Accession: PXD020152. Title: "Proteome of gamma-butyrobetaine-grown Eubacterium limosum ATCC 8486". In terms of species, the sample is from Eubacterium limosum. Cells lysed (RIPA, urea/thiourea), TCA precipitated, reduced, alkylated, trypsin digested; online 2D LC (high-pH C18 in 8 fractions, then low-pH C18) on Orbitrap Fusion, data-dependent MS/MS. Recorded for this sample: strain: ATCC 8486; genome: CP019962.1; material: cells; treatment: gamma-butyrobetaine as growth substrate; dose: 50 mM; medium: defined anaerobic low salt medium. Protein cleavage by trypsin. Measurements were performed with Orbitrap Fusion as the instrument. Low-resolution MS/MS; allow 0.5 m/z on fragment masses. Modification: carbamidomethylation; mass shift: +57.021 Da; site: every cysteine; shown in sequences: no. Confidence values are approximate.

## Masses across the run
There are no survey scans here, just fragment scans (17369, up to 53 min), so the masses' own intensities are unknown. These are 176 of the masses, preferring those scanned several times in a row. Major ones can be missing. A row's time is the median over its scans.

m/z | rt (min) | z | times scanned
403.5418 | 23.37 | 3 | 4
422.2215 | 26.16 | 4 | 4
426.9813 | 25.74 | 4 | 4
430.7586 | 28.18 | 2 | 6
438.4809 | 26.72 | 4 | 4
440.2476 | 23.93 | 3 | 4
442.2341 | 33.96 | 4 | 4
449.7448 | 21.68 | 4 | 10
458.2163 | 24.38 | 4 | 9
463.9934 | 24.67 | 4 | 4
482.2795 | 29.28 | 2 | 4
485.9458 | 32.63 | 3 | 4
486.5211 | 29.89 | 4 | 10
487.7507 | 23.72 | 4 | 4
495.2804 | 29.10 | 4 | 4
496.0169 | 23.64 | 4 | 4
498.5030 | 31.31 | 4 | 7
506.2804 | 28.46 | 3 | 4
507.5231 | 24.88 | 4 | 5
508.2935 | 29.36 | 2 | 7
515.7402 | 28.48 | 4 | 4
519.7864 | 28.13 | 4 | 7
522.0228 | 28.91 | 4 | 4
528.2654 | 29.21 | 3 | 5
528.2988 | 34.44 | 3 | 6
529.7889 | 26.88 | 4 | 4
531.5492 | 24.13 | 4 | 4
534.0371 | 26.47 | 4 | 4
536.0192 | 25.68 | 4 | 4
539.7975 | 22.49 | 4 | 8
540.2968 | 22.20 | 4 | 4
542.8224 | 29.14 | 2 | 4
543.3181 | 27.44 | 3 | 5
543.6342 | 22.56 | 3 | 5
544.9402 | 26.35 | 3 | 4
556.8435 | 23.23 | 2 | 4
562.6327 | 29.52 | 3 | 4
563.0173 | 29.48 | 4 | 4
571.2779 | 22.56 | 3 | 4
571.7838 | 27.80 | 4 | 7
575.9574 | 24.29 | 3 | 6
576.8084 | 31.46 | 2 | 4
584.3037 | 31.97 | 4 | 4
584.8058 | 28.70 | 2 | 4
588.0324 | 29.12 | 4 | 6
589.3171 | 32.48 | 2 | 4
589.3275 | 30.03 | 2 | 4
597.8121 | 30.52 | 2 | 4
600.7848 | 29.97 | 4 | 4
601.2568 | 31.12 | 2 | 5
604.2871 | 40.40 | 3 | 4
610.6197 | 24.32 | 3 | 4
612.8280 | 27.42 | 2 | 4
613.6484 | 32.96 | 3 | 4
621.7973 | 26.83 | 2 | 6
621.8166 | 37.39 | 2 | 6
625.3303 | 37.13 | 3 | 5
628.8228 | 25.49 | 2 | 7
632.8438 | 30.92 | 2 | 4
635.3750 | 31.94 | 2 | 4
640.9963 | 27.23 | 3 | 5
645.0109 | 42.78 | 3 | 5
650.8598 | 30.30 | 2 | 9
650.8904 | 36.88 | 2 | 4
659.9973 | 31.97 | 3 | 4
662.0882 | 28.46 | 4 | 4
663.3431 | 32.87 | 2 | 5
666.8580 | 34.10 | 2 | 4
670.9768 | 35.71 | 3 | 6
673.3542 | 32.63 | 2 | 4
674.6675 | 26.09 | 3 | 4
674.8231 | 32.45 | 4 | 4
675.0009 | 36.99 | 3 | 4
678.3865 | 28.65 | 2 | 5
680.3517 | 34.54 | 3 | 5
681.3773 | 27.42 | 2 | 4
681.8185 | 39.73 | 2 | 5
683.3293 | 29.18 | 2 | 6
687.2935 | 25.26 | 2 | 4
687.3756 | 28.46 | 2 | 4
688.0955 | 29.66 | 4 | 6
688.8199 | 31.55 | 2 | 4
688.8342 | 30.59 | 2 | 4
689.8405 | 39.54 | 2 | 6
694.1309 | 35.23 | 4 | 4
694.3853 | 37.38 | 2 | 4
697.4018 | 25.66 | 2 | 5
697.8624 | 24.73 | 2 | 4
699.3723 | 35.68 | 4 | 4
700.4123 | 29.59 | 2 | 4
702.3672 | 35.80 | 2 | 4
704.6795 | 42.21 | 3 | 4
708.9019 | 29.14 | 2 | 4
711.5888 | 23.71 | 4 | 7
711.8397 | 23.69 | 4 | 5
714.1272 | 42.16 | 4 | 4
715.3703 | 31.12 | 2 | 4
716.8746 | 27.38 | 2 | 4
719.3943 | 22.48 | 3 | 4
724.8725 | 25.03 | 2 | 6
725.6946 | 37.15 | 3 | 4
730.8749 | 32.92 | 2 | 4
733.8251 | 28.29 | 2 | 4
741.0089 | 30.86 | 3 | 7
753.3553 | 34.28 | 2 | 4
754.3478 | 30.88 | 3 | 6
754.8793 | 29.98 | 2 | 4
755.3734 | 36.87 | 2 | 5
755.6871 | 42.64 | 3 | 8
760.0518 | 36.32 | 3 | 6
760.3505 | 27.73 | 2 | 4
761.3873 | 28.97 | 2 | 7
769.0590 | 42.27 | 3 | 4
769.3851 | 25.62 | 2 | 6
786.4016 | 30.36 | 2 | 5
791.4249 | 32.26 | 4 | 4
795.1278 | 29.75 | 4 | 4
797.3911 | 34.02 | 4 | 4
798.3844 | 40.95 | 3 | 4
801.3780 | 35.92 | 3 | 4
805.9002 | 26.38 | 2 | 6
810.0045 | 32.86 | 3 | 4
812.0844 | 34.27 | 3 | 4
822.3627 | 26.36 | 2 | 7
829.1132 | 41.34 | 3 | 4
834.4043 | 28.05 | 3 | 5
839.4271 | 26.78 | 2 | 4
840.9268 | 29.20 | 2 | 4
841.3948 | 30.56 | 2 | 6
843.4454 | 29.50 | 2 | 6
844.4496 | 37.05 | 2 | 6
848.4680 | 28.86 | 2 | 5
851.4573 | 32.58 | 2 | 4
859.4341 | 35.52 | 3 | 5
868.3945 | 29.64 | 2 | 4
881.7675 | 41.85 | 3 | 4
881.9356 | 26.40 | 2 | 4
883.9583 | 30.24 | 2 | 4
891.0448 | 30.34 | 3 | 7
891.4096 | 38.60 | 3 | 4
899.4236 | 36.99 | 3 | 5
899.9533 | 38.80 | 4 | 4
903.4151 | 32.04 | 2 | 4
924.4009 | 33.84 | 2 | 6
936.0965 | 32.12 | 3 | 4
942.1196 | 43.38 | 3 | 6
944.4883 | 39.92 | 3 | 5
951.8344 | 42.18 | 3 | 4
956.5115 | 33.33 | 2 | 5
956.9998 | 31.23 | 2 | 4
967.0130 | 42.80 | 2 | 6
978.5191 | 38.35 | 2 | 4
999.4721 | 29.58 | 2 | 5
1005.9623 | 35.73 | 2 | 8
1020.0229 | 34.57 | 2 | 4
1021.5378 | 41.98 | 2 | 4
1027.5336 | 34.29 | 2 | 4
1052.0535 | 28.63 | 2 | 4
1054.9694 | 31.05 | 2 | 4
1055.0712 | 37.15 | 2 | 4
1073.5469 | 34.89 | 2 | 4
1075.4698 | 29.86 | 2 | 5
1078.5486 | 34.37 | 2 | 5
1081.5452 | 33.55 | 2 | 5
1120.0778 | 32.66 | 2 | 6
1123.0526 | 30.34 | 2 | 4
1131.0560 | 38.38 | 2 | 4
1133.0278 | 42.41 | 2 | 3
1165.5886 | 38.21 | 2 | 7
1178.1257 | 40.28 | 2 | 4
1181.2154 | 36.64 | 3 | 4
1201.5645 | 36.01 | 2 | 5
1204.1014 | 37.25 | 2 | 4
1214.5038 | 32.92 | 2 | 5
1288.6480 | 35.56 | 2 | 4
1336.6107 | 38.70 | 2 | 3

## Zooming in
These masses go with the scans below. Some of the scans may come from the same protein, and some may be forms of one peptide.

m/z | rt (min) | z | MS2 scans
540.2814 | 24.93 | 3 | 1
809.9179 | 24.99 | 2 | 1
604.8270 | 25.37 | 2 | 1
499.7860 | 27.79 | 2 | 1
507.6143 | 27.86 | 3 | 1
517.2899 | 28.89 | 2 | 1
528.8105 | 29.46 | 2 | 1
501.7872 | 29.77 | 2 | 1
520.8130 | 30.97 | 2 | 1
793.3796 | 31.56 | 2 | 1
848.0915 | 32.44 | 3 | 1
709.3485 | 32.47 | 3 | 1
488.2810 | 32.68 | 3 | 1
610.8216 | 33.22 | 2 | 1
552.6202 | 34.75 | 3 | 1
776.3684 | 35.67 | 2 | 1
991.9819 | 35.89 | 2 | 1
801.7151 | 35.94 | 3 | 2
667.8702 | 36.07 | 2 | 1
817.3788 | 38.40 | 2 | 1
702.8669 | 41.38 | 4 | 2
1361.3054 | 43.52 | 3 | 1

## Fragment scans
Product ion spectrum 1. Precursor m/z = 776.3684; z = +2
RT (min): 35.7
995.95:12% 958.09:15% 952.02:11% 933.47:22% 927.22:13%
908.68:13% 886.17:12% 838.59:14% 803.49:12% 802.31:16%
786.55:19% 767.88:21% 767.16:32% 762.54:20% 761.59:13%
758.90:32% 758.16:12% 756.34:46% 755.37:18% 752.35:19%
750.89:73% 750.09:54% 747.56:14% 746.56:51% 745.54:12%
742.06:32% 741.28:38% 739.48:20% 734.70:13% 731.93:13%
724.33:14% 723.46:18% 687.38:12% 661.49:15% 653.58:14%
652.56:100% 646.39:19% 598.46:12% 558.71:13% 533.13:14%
Ion assignments:
533.13: y4
646.39: y5 +L
802.31: y7 +GV
933.47: y8 +M
652.56: y12^2+
750.09: b7
767.16: p-H2O^2+
Proposed sequence: FTPDSAMGVLDWGR
ID confidence: probable, 90%
Could also be: none in contention

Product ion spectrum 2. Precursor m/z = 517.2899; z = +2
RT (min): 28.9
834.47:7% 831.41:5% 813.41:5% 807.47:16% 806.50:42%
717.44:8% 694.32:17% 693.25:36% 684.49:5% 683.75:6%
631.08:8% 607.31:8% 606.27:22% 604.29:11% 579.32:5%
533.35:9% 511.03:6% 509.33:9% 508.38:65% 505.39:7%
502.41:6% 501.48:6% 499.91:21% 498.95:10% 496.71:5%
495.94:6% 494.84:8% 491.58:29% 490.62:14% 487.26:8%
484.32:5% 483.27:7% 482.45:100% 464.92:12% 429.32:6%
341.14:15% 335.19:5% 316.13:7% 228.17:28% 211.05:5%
Ion assignments:
335.19: y3 +MGK
606.27: y6 +GTI
693.25: y7 +S
806.50: y8 +L
228.17: b2 +LN
341.14: b3 +L
211.05: b2-NH3
813.41: b8-NH3
508.38: p-H2O^2+
607.31: y6 iso1
694.32: y7 iso1
807.47: y8 iso1
Proposed sequence: LNLSGTIMGK
ID confidence: probable, 90%
Could also be: none in contention

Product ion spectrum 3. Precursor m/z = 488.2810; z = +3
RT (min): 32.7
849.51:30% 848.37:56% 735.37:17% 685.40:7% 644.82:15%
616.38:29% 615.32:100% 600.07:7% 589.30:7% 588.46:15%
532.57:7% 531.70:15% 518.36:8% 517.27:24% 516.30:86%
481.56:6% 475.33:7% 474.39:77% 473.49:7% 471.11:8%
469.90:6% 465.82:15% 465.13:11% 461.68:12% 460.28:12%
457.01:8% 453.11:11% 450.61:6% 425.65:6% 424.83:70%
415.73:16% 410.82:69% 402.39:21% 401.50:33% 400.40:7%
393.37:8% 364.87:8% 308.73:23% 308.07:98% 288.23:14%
Ion assignments:
288.23: y2 +LR
516.30: y4 +DL
615.32: y5 +V
364.87: y6^2+ +I
393.37: y7^2+ +G
400.40: b4
735.37: b7 +YDG
848.37: b8 +I
424.83: b8^2+
474.39: b9^2+ +V
531.70: b10^2+ +D
588.46: b11^2+ +L
644.82: b12^2+ +L
415.73: b8-H2O^2+
517.27: y4 iso1
616.38: y5 iso1
849.51: b8 iso1
Proposed sequence: KTVAYDGIVDLLR
ID confidence: confident, 99%
Could also be: none in contention

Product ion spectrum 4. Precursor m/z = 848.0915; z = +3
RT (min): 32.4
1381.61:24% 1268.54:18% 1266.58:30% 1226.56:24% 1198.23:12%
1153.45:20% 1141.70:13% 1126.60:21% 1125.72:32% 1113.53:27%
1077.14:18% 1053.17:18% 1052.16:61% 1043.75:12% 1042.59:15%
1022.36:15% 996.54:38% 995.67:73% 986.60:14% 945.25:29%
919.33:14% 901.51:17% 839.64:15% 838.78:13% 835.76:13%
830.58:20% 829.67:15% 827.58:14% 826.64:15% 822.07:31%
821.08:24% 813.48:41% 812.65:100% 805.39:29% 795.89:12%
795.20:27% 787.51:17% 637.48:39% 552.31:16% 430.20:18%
Ion assignments:
787.51: y7
901.51: y8 +N
637.48: y11^2+ +KDE
945.25: y16^2+
995.67: y17^2+ +T
1052.16: y18^2+ +I
1125.72: y19^2+ +F
805.39: y20^3+ +Y
552.31: b5
1268.54: b11
821.08: b14^2+ +KDE
1077.14: b19^2+
1141.70: b20^2+ +E
986.60: y17-H2O^2+
1198.23: b21^2+ or y20-H2O^2+
Proposed sequence: GAYFITCNEVIKDENGEVIELK selected as M+1
ID confidence: confident, 99%
Could also be: none in contention

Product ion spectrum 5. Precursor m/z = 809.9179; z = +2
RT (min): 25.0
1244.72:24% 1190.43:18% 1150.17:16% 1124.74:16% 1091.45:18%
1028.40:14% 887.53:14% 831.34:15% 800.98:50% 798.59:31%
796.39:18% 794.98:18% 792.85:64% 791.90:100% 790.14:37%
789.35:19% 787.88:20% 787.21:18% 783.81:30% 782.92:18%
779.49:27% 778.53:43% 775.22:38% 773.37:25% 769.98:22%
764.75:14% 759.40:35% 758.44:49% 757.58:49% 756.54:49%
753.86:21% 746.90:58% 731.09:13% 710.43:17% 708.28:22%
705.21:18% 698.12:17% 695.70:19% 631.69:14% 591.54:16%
Ion assignments:
1091.45: y10
1190.43: y11 +V
789.35: b7
800.98: p-H2O^2+
Proposed sequence: IPFAVCTNKPDSAAK
ID confidence: probable, 90%
Could also be: none in contention

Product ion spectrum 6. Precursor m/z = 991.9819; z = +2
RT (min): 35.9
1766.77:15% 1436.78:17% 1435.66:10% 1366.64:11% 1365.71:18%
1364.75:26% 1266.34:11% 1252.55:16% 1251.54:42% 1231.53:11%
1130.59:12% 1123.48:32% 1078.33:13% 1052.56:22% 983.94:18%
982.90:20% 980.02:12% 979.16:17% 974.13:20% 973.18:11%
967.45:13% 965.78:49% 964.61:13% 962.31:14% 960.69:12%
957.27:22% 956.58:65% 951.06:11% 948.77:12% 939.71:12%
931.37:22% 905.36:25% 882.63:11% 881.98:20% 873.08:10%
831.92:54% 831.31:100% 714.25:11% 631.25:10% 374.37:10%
Ion assignments:
374.37: y4
905.36: y8
1052.56: y9 +F
1123.48: y10 +A
1251.54: y11 +Q
1364.75: y12 +I
1435.66: y13 +A
831.31: y15^2+ +PE
881.98: y16^2+ +T
931.37: b9
1078.33: b10 +F
873.08: y16-H2O^2+
714.25: b7-H2O
982.90: p-H2O^2+
1252.55: y11 iso1
1365.71: y12 iso1
Proposed sequence: GYTPEAIQAFCEEIGVAK
ID confidence: confident, 99%
Could also be: none in contention

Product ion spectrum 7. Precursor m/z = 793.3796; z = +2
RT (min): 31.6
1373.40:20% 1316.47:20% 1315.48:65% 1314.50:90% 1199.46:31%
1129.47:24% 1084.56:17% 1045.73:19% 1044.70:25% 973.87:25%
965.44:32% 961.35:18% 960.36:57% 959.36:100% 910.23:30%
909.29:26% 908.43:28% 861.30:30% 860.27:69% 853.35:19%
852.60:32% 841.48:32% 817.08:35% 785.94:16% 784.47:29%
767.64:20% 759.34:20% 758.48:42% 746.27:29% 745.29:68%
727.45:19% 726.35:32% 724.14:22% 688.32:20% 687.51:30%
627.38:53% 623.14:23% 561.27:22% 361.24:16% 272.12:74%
Ion assignments:
272.12: y2 +PR
745.29: y6
860.27: y7 +D
959.36: y8 +V
1129.47: y10 +GI
687.51: y12^2+ +DE
627.38: b6
726.35: b7 +V
841.48: b8 +D
1084.56: b10 +GW
1199.46: b11 +D
1314.50: b12 +D
784.47: p-H2O^2+
727.45: b7 iso1
746.27: y6 iso1
861.30: y7 iso1
960.36: y8 iso1
1315.48: b12 iso1
Proposed sequence: LVDEGIVDGWDDPR
ID confidence: confident, 99%
Could also be: none in contention

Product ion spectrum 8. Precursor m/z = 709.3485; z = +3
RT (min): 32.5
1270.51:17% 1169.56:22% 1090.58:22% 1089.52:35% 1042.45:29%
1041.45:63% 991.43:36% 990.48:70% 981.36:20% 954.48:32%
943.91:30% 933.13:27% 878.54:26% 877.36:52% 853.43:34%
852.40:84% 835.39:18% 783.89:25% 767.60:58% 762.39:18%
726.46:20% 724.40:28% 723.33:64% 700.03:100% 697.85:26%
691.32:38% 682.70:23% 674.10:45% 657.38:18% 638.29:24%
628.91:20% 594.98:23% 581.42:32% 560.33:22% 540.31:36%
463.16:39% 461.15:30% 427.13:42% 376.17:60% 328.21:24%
Ion assignments:
461.15: y4
560.33: y5 +V
723.33: y6 +Y
852.40: y7 +E
767.60: y13^2+
581.42: b10^2+
638.29: b11^2+ +I
783.89: b13^2+ +EY
835.39: y7-NH3
628.91: b11-H2O^2+
990.48: b17^2+ or y17^2+
724.40: y6 iso1
853.43: y7 iso1
Proposed sequence: FDDTNPVKEDIEYVNSIK
ID confidence: probable, 90%
Could also be: none in contention

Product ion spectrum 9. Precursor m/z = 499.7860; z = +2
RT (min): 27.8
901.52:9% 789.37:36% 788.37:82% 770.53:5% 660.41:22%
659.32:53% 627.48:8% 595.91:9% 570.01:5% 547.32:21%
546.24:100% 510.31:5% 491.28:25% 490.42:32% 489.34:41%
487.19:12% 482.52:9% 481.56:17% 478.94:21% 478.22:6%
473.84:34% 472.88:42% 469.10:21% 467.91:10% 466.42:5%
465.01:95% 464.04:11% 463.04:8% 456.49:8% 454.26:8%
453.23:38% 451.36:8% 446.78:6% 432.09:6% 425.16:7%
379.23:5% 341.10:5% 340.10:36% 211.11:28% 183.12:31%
Ion assignments:
432.09: y4
489.34: y5 +G
546.24: y6 +G
659.32: y7 +L
788.37: y8 +E
901.52: y9 +L
451.36: y9^2+
211.11: b2 +PL
340.10: b3 +E
453.23: b4 +L
510.31: b5 +G
183.12: a2
425.16: a4
454.26: b4 iso1
547.32: y6 iso1
660.41: y7 iso1
789.37: y8 iso1
Proposed sequence: PLELGGSLGR
ID confidence: probable, 90%
Could also be: none in contention

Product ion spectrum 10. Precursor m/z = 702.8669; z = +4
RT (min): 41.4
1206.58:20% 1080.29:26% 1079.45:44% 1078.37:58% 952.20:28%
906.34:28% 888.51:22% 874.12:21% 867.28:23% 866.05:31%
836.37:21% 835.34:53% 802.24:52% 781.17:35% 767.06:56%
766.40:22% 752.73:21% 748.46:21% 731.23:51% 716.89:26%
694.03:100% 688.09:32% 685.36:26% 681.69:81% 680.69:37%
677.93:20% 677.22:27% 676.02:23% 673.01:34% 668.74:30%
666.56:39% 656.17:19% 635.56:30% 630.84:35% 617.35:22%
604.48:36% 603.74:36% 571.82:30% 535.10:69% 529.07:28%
Ion assignments:
617.35: y5
748.46: y6 +M
835.34: y7 +S
906.34: y8 +A
1078.37: y10 +N(+0.98)G
1206.58: y11 +Q
603.74: y11^2+
630.84: b13^2+
666.56: b14^2+ +A
802.24: b17^2+ +EAA
866.05: b18^2+ +Q
952.20: b20^2+ +N(+0.98)G
731.23: b15^2+ or y6-NH3
836.37: y7 iso1
1079.45: y10 iso1
Proposed sequence: AVTGGLGLIVHEIAEAAQN(+0.98)GASMEELVK
ID confidence: probable, 85%
Could also be: something unlisted [unlikely, 15%]

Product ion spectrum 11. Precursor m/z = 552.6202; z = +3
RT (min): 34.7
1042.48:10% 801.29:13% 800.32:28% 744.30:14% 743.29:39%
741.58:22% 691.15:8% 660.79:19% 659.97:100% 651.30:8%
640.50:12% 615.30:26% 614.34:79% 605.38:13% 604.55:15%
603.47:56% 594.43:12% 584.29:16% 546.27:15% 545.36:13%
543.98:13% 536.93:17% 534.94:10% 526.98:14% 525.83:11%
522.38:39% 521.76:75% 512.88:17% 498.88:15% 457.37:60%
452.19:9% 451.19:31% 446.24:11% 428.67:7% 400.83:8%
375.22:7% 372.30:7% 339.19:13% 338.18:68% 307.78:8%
Ion assignments:
338.18: y2 +YR
451.19: y3 +L
614.34: y4 +Y
307.78: y4^2+
743.29: y5 +E
372.30: y5^2+
428.67: y6^2+ +L
536.93: y8^2+ +TD
584.29: b5
800.32: b7 +TD
400.83: b7^2+
457.37: b8^2+ +L
1042.48: b9 +E
521.76: b9^2+
603.47: b10^2+ +Y
659.97: b11^2+ +L
741.58: b12^2+ +Y
512.88: b9-H2O^2+
594.43: b10-H2O^2+
452.19: y3 iso1
615.30: y4 iso1
744.30: y5 iso1
801.29: b7 iso1
Proposed sequence: HVFTVTDLEYLYR
ID confidence: confident, 99%
Could also be: none in contention

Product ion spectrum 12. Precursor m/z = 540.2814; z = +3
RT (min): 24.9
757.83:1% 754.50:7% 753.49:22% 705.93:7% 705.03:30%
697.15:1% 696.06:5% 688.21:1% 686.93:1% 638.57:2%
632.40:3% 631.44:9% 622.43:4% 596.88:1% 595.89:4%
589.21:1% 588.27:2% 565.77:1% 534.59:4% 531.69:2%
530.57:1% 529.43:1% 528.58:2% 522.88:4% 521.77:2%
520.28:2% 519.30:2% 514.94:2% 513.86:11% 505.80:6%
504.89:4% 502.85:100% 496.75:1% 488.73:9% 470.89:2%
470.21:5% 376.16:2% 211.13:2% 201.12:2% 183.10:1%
Ion assignments:
376.16: y4
588.27: y6 +PD
595.89: y11^2+
631.44: y12^2+ +A
705.03: y13^2+ +F
753.49: y14^2+ +P
502.85: y14^3+
211.13: b2 +IP
589.21: y6 iso1
Proposed sequence: IPFAVCTNKPDSAAK
ID confidence: confident, 99%
Could also be: none in contention

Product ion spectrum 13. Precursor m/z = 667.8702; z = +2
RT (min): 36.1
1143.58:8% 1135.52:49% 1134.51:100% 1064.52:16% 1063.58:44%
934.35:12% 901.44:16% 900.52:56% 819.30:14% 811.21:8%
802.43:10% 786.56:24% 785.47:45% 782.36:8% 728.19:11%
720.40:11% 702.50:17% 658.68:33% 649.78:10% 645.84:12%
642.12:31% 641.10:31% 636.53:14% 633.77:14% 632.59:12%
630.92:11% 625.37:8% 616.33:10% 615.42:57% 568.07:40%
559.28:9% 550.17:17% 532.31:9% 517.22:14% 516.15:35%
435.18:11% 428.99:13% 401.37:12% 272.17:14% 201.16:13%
Compared with scan 3, the neutral mass is about 128.10 Da lighter. Shared peaks include that scan's y4 and y5. Moved by the same mass: scan 3's b4 to 272.17 (b3 here), b8 to 720.40 (b7 here).
Ion assignments:
401.37: y3 +LLR
516.15: y4 +D
615.42: y5 +V
785.47: y7 +GI
900.52: y8 +D
1063.58: y9 +Y
1134.51: y10 +A
568.07: y10^2+
201.16: b2 +TV
272.17: b3 +A
435.18: b4 +Y
550.17: b5 +D
720.40: b7 +GI
819.30: b8 +V
934.35: b9 +D
532.31: b5-H2O or y9^2+
658.68: p-H2O^2+
517.22: y4 iso1
616.33: y5 iso1
786.56: y7 iso1
901.44: y8 iso1
1064.52: y9 iso1
1135.52: y10 iso1
Proposed sequence: TVAYDGIVDLLR
ID confidence: confident, 99%
Could also be: none in contention

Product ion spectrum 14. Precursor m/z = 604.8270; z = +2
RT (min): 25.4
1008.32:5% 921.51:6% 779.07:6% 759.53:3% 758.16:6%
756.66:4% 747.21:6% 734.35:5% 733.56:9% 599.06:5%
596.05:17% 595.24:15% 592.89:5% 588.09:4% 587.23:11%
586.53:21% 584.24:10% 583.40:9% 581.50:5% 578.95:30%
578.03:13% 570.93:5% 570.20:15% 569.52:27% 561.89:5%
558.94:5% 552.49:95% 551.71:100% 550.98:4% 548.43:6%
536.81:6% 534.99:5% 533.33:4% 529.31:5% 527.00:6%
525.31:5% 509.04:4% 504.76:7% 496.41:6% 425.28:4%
Ion assignments:
425.28: y3 +HIR
496.41: y4 +A
595.24: y5 +V
548.43: y9^2+
596.05: p-H2O^2+
Proposed sequence: LSSYYVAHIR
ID confidence: probable, 90%
Could also be: none in contention

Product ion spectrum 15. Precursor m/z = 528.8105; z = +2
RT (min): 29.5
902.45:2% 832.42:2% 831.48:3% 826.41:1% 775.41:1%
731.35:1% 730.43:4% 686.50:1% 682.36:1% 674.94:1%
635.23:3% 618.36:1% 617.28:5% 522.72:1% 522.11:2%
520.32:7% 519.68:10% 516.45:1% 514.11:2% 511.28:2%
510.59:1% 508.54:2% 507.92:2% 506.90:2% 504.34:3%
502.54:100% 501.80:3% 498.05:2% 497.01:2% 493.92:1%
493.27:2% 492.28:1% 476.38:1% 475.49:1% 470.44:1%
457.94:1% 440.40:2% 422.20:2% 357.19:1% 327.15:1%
Ion assignments:
617.28: y5
730.43: y6 +I
831.48: y7 +T
902.45: y8 +A
519.68: p-H2O^2+
618.36: y5 iso1
731.35: y6 iso1
832.42: y7 iso1
Proposed sequence: GPATIM(+15.99)LPLK
ID confidence: confident, 99%
Could also be: none in contention

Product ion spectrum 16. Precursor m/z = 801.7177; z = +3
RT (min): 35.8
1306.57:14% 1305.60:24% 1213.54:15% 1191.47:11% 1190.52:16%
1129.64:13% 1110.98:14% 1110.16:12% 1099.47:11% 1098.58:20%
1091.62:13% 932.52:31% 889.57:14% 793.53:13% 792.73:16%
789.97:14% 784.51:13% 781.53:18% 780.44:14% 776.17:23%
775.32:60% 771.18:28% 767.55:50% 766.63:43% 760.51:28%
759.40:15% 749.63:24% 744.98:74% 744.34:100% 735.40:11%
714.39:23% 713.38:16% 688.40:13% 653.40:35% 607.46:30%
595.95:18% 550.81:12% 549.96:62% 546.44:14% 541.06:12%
Ion assignments:
767.55: y6
1098.58: y9 +PSF
549.96: y9^2+
1213.54: y10 +D
607.46: y10^2+
1110.16: y18^2+
1091.62: b9
546.44: b9^2+
1190.52: b10 +V
595.95: b10^2+
1305.60: b11 +D
653.40: b11^2+
1099.47: y9 iso1
1191.47: b10 iso1
1306.57: b11 iso1
Proposed sequence: AIDYFCHLAVDPSFYSQLEK
ID confidence: probable, 90%
Could also be: none in contention

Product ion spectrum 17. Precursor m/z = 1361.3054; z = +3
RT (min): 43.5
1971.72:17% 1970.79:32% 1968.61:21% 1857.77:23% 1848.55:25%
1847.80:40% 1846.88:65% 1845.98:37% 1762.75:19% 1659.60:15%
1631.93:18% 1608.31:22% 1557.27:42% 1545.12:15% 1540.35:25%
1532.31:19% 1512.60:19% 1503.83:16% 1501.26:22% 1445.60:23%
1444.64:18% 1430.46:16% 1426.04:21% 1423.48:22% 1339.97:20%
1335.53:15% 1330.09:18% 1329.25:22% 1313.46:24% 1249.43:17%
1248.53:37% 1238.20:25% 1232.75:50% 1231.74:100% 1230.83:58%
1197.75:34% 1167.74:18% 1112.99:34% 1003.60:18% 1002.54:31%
Ion assignments:
1002.54: y9
1230.83: y11 +PM
1112.99: y20^2+
1197.75: y22^2+ +GL
1248.53: y23^2+ +T
1444.64: y26^2+ +DDY
1501.26: y27^2+ +L
1545.12: y28^2+ +S
1631.93: y30^2+ +SS
1762.75: y32^2+ +NF
1423.48: b13
1857.77: b17
1970.79: b18 +L
1426.04: b26^2+
1540.35: b28^2+ +PM
1659.60: a15
1003.60: y9 iso1
1971.72: b18 iso1
Proposed sequence: DEALENFSSSLDDYTGLLSDFSSENNPMPASFIIQVK selected as M+1
ID confidence: probable, 85%
Could also be: something unlisted [unlikely, 15%]

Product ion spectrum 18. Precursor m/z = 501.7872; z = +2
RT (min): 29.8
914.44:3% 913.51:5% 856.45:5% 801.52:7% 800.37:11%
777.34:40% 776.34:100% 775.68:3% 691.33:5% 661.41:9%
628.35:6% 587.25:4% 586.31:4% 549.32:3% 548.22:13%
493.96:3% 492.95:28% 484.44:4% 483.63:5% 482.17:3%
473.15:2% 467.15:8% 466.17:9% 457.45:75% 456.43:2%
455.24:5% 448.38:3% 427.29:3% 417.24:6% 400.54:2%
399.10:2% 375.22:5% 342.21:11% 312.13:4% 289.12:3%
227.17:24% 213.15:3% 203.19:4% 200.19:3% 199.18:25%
Ion assignments:
289.12: y3 +AAK
417.24: y4 +Q
548.22: y5 +M
661.41: y6 +L
776.34: y7 +D
227.17: b2 +LI
342.21: b3 +D
455.24: b4 +L
586.31: b5 +M
856.45: b8 +QAA
199.18: a2
427.29: a4
492.95: p-H2O^2+
549.32: y5 iso1
777.34: y7 iso1
Proposed sequence: LIDLMQAAK
ID confidence: confident, 99%
Could also be: none in contention

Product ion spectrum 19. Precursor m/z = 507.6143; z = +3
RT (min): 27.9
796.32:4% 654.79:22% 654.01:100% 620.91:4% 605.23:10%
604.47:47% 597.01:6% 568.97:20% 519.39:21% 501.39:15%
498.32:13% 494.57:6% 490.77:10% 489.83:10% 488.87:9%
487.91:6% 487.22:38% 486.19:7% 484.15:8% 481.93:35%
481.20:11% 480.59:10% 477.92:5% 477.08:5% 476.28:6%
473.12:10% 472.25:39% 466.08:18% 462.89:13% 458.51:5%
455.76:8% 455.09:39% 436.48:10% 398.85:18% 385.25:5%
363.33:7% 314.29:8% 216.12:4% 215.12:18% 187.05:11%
Ion assignments:
796.32: y6
398.85: y6^2+
462.89: y7^2+ +K
519.39: y8^2+ +L
568.97: y9^2+ +V
604.47: y10^2+ +A
654.01: y11^2+ +V
436.48: y11^3+
215.12: b2 +TL
314.29: b3 +V
385.25: b4 +A
363.33: b7^2+ +VLK
187.05: a2
Proposed sequence: TLVAVLKPYSNCR
ID confidence: confident, 99%
Could also be: none in contention

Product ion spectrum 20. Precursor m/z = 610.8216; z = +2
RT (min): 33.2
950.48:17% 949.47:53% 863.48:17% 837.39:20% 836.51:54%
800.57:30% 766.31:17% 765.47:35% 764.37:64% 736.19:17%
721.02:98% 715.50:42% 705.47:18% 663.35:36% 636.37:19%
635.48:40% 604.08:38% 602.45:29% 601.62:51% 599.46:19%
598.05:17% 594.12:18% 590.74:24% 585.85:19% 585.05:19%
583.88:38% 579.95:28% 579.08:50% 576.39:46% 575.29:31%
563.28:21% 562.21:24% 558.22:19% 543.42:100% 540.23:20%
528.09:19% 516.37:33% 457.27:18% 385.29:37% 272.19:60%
Ion assignments:
272.19: y2 +PR
385.29: y3 +I
516.37: y4 +M
663.35: y5 +F
764.37: y6 +T
863.48: y7 +V
457.27: b4
558.22: b5 +T
705.47: b6 +F
836.51: b7 +M
949.47: b8 +I
540.23: b5-H2O
601.62: p-H2O^2+
765.47: y6 iso1
837.39: b7 iso1
950.48: b8 iso1
Proposed sequence: LDEVTFMIPR
ID confidence: confident, 99%
Could also be: none in contention

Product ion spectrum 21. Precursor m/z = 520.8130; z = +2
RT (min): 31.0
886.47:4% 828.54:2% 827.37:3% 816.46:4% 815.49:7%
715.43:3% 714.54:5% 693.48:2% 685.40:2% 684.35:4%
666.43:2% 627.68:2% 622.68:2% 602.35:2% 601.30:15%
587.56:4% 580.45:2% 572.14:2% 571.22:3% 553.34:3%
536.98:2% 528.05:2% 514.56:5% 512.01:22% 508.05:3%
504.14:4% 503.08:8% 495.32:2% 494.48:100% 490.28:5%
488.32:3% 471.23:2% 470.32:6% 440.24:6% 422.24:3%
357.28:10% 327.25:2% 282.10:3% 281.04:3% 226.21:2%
Compared with scan 15, the neutral mass is about 16.00 Da lighter. Shifted by that mass: scan 15's y5 to 601.30, y6 to 714.54, y7 to 815.49, y8 to 886.47.
Ion assignments:
357.28: y3 +PLK
470.32: y4 +L
601.30: y5 +M
714.54: y6 +I
815.49: y7 +T
886.47: y8 +A
440.24: b5
571.22: b6 +M
684.35: b7 +L
422.24: b5-H2O
553.34: b6-H2O
512.01: p-H2O^2+
471.23: y4 iso1
602.35: y5 iso1
685.40: b7 iso1
715.43: y6 iso1
816.46: y7 iso1
Proposed sequence: GPATIMLPLK
ID confidence: confident, 99%
Could also be: none in contention

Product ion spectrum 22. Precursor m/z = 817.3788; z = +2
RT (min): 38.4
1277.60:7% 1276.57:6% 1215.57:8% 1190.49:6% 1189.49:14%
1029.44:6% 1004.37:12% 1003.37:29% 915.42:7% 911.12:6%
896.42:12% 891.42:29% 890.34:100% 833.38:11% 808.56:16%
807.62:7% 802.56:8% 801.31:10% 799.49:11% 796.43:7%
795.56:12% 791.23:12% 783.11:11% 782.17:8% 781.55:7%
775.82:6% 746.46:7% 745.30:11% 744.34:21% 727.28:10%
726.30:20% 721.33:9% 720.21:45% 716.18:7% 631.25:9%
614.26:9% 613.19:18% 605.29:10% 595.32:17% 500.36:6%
Ion assignments:
605.29: y4
720.21: y5 +D
833.38: y6 +I
890.34: y7 +G
1003.37: y8 +L
1189.49: y9 +W
595.32: y9^2+
1276.57: y10 +S
631.25: b5
744.34: b6 +L
801.31: b7 +G
1029.44: b9 +ID
1215.57: b10 +W
613.19: b5-H2O
726.30: b6-H2O
896.42: b8-H2O
808.56: p-H2O^2+
614.26: b5-H2O iso1
721.33: y5 iso1
727.28: b6-H2O iso1
745.30: b6 iso1
891.42: y7 iso1
1004.37: y8 iso1
1190.49: y9 iso1
Proposed sequence: EDLSWLGIDWEDR
ID confidence: confident, 99%
Could also be: none in contention

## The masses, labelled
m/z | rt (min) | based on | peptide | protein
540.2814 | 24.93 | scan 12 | IPFAVCTNKPDSAAK | Phosphoglycolate phosphatase (A0AAC9QQU0)
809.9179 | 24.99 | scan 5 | IPFAVCTNKPDSAAK | Phosphoglycolate phosphatase (A0AAC9QQU0)
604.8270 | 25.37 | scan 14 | LSSYYVAHIR | Fatty acid-binding protein DegV (A0AAC9QTR1)
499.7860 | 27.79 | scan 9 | PLELGGSLGR | -
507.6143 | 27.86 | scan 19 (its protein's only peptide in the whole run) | TLVAVLKPYSNCR | site-specific DNA-methyltransferase (adenine-specific) (A0AAC9QVF6) (rests on one peptide)
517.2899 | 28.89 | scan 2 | LNLSGTIMGK | Glutamine--tRNA ligase (A0ABT5UMG4)
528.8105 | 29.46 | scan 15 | GPATIM(+15.99)LPLK | Uncharacterized protein (A0AAC9W5D8)
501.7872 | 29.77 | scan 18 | LIDLMQAAK | Uncharacterized protein (A0AAC9W5D8)
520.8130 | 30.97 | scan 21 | GPATIMLPLK | Uncharacterized protein (A0AAC9W5D8)
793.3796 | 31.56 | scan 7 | LVDEGIVDGWDDPR | Glutamine--tRNA ligase (A0ABT5UMG4)
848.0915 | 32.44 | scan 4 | GAYFITCNEVIKDENGEVIELK selected as M+1 | Glutamine--tRNA ligase (A0ABT5UMG4)
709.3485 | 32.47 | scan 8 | FDDTNPVKEDIEYVNSIK | Glutamine--tRNA ligase (A0ABT5UMG4)
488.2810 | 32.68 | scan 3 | KTVAYDGIVDLLR | Phosphoglycolate phosphatase (A0AAC9QQU0)
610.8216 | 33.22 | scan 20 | LDEVTFMIPR | DUF2804 domain-containing protein (A0AAC9QR08)
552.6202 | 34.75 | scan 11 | HVFTVTDLEYLYR | Fatty acid-binding protein DegV (A0AAC9QTR1)
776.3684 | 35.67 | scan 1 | FTPDSAMGVLDWGR | DUF2804 domain-containing protein (A0AAC9QR08)
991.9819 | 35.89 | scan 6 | GYTPEAIQAFCEEIGVAK | Glutamine--tRNA ligase (A0ABT5UMG4)
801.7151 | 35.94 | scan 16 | AIDYFCHLAVDPSFYSQLEK | GmrSD restriction endonucleases N-terminal domain-containing protein (A0AAC9W2A2)
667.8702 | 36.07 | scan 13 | TVAYDGIVDLLR | Phosphoglycolate phosphatase (A0AAC9QQU0)
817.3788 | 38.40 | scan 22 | EDLSWLGIDWEDR | Glutamine--tRNA ligase (A0ABT5UMG4)
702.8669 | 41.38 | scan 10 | AVTGGLGLIVHEIAEAAQN(+0.98)GASMEELVK | Fatty acid-binding protein DegV (A0AAC9QTR1)
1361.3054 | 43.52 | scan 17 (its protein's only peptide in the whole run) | DEALENFSSSLDDYTGLLSDFSSENNPMPASFIIQVK selected as M+1 | Cell division protein FtsX (A0A6N3D6V9) (rests on one peptide)

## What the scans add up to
- Scans 1 and 20: 2 peptides of DUF2804 domain-containing protein (B2M23_00410, A0AAC9QR08). These scans cover residues 194-207 and 258-267 of its 346 residues.
- Scans 2, 4, 6, 7, 8 and 22: 6 peptides of Glutamine--tRNA ligase (PTZ04_07340, A0ABT5UMG4). These scans cover residues 66-96, 264-273, 279-292, 303-320 and 417-438 of its 556 residues.
- Scans 3, 5, 12 and 13: 3 peptides of Phosphoglycolate phosphatase (B2M23_00965, A0AAC9QQU0). These scans cover residues 96-108 and 115-129 of its 248 residues.
- Scans 10, 11 and 14: 3 peptides of Fatty acid-binding protein DegV (B2M23_08340, A0AAC9QTR1). These scans cover residues 121-171 of its 286 residues.
- Scans 15, 18 and 21: 2 peptides of Uncharacterized protein (B2M23_05600, A0AAC9W5D8). These scans cover residues 331-340 and 396-404 of its 404 residues.